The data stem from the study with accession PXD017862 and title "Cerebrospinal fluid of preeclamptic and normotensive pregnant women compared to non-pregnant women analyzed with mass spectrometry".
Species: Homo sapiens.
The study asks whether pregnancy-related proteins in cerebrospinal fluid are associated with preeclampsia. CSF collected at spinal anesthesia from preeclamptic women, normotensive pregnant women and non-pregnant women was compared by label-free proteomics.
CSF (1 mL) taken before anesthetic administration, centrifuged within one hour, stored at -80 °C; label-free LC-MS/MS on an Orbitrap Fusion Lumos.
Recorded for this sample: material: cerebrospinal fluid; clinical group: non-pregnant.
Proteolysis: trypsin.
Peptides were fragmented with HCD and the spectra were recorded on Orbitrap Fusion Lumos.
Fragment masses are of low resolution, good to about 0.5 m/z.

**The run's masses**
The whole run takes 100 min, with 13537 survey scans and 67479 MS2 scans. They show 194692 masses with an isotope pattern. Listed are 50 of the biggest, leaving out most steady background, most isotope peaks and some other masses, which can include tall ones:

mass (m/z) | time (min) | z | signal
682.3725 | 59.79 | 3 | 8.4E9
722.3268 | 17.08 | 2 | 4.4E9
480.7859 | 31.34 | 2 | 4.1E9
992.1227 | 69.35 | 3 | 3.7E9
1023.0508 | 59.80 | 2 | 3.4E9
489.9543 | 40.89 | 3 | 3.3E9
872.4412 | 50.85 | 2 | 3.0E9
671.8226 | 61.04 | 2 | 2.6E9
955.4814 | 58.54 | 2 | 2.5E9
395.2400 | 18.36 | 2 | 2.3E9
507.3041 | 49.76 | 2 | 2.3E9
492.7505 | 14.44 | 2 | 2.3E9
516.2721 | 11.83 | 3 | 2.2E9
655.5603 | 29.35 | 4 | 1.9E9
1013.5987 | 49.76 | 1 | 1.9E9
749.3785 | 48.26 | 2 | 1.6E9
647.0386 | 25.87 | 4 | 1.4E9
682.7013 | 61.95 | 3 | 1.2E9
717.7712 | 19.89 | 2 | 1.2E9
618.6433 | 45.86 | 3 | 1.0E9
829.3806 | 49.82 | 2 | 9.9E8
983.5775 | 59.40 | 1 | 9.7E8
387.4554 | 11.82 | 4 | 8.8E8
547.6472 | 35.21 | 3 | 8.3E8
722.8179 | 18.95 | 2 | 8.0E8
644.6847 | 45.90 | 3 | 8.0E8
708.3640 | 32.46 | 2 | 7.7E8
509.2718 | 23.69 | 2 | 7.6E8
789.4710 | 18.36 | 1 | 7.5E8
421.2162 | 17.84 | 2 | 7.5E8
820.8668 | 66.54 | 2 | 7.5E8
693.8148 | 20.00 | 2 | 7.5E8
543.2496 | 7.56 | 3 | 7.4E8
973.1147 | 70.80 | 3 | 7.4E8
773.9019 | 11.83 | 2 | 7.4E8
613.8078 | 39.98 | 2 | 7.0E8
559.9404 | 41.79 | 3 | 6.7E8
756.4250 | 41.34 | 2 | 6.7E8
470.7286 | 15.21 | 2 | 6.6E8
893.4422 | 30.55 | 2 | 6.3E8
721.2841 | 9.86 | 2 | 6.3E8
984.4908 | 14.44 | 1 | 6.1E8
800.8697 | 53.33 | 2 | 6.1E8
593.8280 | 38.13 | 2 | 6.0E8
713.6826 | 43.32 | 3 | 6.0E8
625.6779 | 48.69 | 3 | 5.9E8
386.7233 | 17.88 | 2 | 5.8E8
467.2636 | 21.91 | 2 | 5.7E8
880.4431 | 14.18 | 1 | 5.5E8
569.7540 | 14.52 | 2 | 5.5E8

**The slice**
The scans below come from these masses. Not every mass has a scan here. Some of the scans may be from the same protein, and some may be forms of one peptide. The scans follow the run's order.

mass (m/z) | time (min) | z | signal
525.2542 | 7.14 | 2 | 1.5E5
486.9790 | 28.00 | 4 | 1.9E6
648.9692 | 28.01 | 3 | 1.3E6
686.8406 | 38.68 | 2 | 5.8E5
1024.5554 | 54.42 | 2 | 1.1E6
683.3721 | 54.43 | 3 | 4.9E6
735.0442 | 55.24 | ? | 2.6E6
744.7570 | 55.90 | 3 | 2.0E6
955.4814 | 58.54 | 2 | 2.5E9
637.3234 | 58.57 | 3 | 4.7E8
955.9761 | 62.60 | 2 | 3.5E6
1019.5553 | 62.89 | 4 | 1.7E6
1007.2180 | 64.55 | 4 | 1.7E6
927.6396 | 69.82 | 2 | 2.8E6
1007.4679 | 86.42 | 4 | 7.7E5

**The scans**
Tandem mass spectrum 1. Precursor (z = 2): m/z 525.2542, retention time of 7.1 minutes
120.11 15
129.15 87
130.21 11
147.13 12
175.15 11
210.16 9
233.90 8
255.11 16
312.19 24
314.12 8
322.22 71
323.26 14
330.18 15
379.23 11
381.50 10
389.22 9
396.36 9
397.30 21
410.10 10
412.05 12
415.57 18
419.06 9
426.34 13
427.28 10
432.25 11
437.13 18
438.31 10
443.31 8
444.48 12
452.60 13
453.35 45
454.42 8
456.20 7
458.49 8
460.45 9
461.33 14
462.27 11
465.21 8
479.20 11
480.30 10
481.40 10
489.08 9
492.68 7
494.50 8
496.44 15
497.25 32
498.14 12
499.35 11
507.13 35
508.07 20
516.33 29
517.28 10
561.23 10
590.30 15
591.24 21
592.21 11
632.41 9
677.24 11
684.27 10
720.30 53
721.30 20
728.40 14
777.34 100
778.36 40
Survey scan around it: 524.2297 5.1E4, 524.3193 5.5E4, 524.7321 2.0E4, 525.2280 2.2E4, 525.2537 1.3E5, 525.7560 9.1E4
Peptide: GSKGPGEDFR (0.99)
Peak assignments:
F immonium	120.11
y1	175.15
b3-H2O	255.11
b4-H2O	312.19
y2	322.22
b4	330.18
y7^2	389.22
y3	437.13
y8^2	453.35
a6	456.20
p-H2O^2	516.33
y6	720.30
y6+i	721.30
b8	728.40
y7	777.34
y7+i	778.36

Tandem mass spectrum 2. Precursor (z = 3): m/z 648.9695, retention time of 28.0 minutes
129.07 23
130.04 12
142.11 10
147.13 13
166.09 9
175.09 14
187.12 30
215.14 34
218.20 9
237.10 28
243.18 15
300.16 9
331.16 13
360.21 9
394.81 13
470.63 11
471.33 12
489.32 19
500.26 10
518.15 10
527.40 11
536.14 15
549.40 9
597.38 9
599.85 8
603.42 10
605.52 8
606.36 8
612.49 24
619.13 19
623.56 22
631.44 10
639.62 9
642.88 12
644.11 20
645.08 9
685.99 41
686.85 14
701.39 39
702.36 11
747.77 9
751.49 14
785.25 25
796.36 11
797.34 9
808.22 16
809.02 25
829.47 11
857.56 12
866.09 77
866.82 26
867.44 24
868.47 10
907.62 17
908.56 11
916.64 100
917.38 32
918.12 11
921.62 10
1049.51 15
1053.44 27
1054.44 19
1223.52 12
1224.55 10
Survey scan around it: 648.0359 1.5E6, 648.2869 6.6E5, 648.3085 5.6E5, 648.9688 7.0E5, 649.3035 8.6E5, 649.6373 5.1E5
Peptide: ITDNMFCAGYKPDEGKR (0.99)
Peak assignments:
y1	175.09
a2	187.12
b2	215.14
y3	360.21
y4-H2O	471.33
y4	489.32
y11^2	612.49
y12^2	685.99
y6	701.39
y6+i	702.36
y13^2	751.49
b7-NH3 or y14^2	808.22
y7	829.47
y15^2	866.09
y16^2	916.64
y9	1049.51
y11	1223.52
y11+i	1224.55

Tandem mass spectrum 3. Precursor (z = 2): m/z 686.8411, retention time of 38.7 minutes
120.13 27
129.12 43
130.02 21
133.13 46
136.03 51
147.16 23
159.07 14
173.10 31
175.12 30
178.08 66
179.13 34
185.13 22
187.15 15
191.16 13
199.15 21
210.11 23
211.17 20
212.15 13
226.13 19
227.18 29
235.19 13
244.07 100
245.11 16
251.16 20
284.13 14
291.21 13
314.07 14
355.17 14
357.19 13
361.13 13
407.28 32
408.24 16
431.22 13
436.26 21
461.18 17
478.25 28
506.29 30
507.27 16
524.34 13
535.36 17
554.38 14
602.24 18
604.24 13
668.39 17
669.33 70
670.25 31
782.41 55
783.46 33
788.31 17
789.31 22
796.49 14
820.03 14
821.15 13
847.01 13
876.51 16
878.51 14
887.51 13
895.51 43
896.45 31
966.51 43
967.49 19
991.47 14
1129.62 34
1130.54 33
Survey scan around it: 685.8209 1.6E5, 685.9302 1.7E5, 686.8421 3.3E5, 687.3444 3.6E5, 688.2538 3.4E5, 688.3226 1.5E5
Peptide: DQYALLYSQGSK (0.99)
Peak assignments:
y1-H2O	129.12
Y immonium	136.03
y1	147.16
b2-H2O	226.13
b2-NH3	227.18
b2	244.07
y3	291.21
b3	407.28
b4-NH3	461.18
b4	478.25
y5	506.29
y6	669.33
y6+i	670.25
y7	782.41
y7+i	783.46
y8-NH3	878.51
y8	895.51
y8+i	896.45
y9	966.51
y9+i	967.49
y10	1129.62

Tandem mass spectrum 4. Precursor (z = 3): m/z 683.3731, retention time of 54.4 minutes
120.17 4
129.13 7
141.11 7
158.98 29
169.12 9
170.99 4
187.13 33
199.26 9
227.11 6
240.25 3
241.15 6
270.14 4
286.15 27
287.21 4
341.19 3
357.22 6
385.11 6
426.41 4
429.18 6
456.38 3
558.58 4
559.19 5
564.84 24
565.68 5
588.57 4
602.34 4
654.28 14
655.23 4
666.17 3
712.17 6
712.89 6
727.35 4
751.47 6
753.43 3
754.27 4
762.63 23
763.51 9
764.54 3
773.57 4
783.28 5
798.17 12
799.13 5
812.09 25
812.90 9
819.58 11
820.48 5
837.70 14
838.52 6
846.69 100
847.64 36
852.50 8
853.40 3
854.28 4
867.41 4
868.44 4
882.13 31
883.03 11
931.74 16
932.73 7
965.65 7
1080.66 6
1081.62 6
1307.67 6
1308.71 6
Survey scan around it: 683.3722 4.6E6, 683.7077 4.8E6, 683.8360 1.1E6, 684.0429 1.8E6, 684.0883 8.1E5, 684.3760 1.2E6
Peptide: SVVAPATDGGLN[+0.9840]LTSTFLRK (0.95)
Peak assignments:
F immonium	120.17
y1-H2O	129.13
a2	158.98
b2-H2O	169.12
b2	187.13
b3	286.15
b4	357.22
y16^3	564.84
y12^2	654.28
y6	751.47
y14-H2O^2	753.43
y14^2	762.63
y15^2	798.17
y16-H2O^2	837.70
y16^2	846.69
y7	852.50
y7+i	853.40
y17^2	882.13
y18^2	931.74
y8	965.65
y9	1080.66
y12	1307.67
y12+i	1308.71

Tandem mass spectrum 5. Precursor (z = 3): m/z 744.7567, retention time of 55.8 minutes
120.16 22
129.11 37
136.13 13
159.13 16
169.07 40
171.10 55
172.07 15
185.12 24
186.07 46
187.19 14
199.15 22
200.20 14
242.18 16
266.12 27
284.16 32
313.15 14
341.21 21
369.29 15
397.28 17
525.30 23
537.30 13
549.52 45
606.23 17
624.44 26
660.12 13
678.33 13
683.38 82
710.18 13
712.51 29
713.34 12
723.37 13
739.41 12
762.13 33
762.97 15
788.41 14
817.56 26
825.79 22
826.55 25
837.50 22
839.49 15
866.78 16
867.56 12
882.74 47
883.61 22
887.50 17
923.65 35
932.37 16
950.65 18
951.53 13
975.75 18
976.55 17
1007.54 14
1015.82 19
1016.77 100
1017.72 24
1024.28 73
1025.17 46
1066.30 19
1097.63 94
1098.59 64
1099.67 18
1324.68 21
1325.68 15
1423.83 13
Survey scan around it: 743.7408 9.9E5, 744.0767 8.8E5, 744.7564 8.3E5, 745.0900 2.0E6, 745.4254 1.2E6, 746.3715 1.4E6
Peptide: GQPSVLQVVNLPIVERPVC[+57.0215]K (0.99)
Peak assignments:
y1-H2O	129.11
b2-NH3	169.07
b2	186.07
b3-NH3	266.12
y9^2	549.52
y10^2	606.23
y18^3	683.38
b7	710.18
y12^2	712.51
b14^2	723.37
y13^2	762.13
y6	788.41
y14^2	825.79
y15^2	882.74
y7	887.50
y16^2	932.37
y17^2	975.75
y18^2	1024.28
y9	1097.63
y9+i	1098.59
y11	1324.68
y11+i	1325.68
y12	1423.83

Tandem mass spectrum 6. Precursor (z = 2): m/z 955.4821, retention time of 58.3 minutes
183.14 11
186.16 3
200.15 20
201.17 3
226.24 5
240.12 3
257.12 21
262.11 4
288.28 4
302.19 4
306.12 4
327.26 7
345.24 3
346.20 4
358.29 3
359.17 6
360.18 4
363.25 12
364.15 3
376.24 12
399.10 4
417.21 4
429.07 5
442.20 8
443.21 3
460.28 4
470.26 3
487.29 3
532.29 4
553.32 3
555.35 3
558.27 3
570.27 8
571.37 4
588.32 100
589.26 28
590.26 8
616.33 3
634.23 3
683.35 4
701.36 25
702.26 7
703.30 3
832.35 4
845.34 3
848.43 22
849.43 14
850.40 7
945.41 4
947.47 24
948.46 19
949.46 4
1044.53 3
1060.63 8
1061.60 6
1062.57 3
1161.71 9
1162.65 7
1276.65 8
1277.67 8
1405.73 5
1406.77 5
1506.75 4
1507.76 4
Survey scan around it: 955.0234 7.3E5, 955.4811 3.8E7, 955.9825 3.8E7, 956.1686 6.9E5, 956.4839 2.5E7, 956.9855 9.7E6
Peptide: AQGFTEDTIVFLPQTDK (0.99)
Peak assignments:
b2-NH3	183.14
b2	200.15
b3-NH3	240.12
b3	257.12
y2	262.11
y3-H2O	345.24
y3-NH3	346.20
y3	363.25
y3+i	364.15
a4	376.24
b5-H2O	487.29
y5-H2O	570.27
y5	588.32
y5+i	589.26
b6-H2O	616.33
b6	634.23
y6-H2O	683.35
y6	701.36
y6+i	702.26
b8-H2O	832.35
y7	848.43
y7+i	849.43
b8	850.40
b9-H2O	945.41
y8	947.47
y8+i	948.46
b10-H2O	1044.53
y9	1060.63
y9+i	1061.60
b10	1062.57
y10	1161.71
y10+i	1162.65
y11	1276.65
y11+i	1277.67
y12	1405.73
y12+i	1406.77
y13	1506.75
y13+i	1507.76

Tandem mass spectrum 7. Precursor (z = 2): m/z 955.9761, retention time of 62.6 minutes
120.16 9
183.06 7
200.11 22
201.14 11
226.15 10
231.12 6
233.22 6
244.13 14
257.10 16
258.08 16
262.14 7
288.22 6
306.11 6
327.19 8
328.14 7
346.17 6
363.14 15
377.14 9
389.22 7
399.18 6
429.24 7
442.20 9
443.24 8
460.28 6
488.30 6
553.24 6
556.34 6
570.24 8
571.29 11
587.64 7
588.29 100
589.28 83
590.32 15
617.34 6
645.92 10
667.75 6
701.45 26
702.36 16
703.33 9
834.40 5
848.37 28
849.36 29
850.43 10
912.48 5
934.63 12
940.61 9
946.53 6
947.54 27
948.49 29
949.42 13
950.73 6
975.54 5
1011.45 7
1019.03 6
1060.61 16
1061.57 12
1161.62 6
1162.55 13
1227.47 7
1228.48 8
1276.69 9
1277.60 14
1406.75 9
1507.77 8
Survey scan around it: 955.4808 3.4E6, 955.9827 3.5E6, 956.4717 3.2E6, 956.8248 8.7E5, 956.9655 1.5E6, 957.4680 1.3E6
Relative to scan 6, this peptide measures about 0.99 Da heavier. The peaks in common include scan 6's b2, b3, y2 and y3.
Peptide: AQGFTEDTIVFLPQ[+0.9840]TDK (0.60)
Peak assignments:
F immonium	120.16
b2-NH3	183.06
b2	200.11
y2-H2O	244.13
b3	257.10
y2	262.14
y3-NH3	346.17
y3	363.14
b5-NH3	488.30
y5-H2O	571.29
y5	589.28
y5+i	590.32
b6-NH3	617.34
y6	702.36
y6+i	703.33
y7	849.36
b9-NH3	946.53
y8	948.49
y8+i	949.42
y9	1061.57
y10	1162.55
y11	1277.60
y12	1406.75
y13	1507.77

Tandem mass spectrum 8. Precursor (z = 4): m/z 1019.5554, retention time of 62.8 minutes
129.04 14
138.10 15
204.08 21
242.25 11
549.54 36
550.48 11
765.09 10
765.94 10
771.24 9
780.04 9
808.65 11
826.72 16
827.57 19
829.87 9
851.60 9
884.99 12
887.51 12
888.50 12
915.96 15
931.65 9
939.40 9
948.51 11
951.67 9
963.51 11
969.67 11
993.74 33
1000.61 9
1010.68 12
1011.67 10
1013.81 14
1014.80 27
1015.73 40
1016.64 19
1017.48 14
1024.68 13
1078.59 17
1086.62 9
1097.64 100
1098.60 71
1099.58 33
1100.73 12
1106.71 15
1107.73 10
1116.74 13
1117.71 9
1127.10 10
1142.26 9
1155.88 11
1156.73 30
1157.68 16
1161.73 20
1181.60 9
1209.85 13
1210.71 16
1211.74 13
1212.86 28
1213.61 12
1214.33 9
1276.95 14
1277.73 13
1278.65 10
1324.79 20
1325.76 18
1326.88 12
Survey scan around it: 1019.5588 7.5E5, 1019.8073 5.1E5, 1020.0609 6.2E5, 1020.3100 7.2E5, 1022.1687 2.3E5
Peptide: VTGWGNLKETWTANVGKGQPSVLQVVNLPIVERPVC[+57.0215]K isolated at M+1 (0.40) / VTGWGNLKETWTANVGKGQPSVLQ[+0.9840]VVNLPIVERPVC[+57.0215]K (0.25) / VTGWGNLKETWTANVGKGQPSVLQVVN[+0.9840]LPIVERPVC[+57.0215]K (0.15)
Peak assignments (first sequence):
y1-H2O	129.04
y9^2	549.54
b14^2	780.04
y7	887.51
y8	1000.61
b10	1086.62
y9	1097.64
y9+i	1098.60
b21^2	1106.71
y20^2	1116.74
y10	1210.71
y10+i	1211.74
b23^2	1212.86
b24^2	1276.95
y11	1324.79
y11+i	1325.76

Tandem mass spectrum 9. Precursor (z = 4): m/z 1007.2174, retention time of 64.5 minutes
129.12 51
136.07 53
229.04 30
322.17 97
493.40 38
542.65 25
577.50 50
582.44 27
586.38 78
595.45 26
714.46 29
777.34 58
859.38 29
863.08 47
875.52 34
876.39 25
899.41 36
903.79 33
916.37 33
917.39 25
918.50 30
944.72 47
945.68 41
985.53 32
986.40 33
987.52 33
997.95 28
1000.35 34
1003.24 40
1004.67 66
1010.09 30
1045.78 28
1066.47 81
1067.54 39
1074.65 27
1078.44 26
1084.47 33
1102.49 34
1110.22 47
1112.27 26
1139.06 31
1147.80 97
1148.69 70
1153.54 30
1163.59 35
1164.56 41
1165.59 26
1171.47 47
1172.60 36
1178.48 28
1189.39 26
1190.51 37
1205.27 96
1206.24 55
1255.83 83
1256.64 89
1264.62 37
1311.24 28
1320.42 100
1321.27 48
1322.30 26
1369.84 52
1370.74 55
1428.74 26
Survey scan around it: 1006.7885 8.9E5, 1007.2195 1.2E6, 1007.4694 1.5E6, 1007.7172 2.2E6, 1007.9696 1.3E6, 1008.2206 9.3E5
Peptide: SPHWGSTYSVSVVETDYDQYALLYSQGSKGPGEDFR (0.90)
Peak assignments:
Y immonium	136.07
y2 or b3	322.17
b11^2	595.45
y13^2	714.46
y7	777.34
y16^2	863.08
b8	916.37
y19^2	1066.47
b10	1102.49
y20^2	1147.80
b21-NH3^2 or b21-H2O^2	1178.48
b11	1189.39
y21^2	1205.27
y22^2	1255.83
y12	1264.62
y23-H2O^2	1311.24
y23^2	1320.42
y24^2	1369.84

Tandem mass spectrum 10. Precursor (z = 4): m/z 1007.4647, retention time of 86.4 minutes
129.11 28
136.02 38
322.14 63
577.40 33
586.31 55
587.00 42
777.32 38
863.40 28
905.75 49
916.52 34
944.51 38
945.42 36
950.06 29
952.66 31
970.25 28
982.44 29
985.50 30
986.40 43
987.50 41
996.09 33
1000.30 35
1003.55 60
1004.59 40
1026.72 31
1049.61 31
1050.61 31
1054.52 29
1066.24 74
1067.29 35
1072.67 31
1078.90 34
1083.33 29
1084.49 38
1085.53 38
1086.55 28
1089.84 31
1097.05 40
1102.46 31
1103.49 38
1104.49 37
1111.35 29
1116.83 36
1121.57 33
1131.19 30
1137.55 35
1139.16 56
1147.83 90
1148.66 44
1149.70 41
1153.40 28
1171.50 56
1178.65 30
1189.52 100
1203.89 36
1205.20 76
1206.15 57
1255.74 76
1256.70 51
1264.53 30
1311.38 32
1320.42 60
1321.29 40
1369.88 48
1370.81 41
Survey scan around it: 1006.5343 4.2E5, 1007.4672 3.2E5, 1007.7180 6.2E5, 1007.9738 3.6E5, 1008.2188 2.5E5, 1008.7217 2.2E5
Peptide: SPHWGSTYSVSVVETDYDQYALLYSQGSKGPGEDFR isolated at M+1 (0.55) / SPHWGSTYSVSVVETDYDQ[+0.9840]YALLYSQGSKGPGEDFR (0.15) / SPHWGSTYSVSVVETDYDQYALLYSQ[+0.9840]GSKGPGEDFR (0.10)
Peak assignments (first sequence):
Y immonium	136.02
y2 or b3	322.14
y7	777.32
y16^2	863.40
b8	916.52
y17^2	944.51
b9-H2O	985.50
b9	1003.55
b9+i	1004.59
y10	1049.61
y19^2	1066.24
b10	1102.46
y20^2	1147.83
b11-H2O	1171.50
b11	1189.52
y21^2	1205.20
y22^2	1255.74
y12	1264.53
y23^2	1320.42
y24^2	1369.88

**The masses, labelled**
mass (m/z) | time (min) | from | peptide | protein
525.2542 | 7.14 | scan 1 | GSKGPGEDFR | PTGDS
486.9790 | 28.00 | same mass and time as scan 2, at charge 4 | ITDNMFCAGYKPDEGKR | F2
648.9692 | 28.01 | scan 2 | ITDNMFCAGYKPDEGKR | F2
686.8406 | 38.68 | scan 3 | DQYALLYSQGSK | PTGDS
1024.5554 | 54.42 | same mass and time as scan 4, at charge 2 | SVVAPATDGGLN[+0.9840]LTSTFLRK | PTGDS
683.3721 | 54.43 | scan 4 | SVVAPATDGGLN[+0.9840]LTSTFLRK | PTGDS
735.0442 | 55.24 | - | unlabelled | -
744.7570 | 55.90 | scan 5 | GQPSVLQVVNLPIVERPVC[+57.0215]K | F2
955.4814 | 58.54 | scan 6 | AQGFTEDTIVFLPQTDK | PTGDS
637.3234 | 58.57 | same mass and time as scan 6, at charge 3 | AQGFTEDTIVFLPQTDK | PTGDS
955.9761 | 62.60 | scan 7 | AQGFTEDTIVFLPQ[+0.9840]TDK (uncertain) | PTGDS, if the peptide is right
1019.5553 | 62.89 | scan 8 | VTGWGNLKETWTANVGKGQPSVLQVVNLPIVERPVC[+57.0215]K isolated at M+1 (only a guess) | F2, if the peptide is right
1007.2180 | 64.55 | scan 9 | SPHWGSTYSVSVVETDYDQYALLYSQGSKGPGEDFR | PTGDS
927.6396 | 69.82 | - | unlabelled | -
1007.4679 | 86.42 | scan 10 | SPHWGSTYSVSVVETDYDQYALLYSQGSKGPGEDFR isolated at M+1 (modification uncertain) | PTGDS

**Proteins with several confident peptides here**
- Scans 1, 3, 4, 6, 9 and 10: 5 peptides of Prostaglandin-H2 D-isomerase (PTGDS, P41222). These scans cover residues 67-86, 109-144 and 169-185 of its 190 residues. Scan 7 may belong here too.
- Scans 2 and 5: 2 peptides of Prothrombin (F2, P00734). These scans cover residues 518-537 and 544-560 of its 622 residues. Scan 8 may belong here too.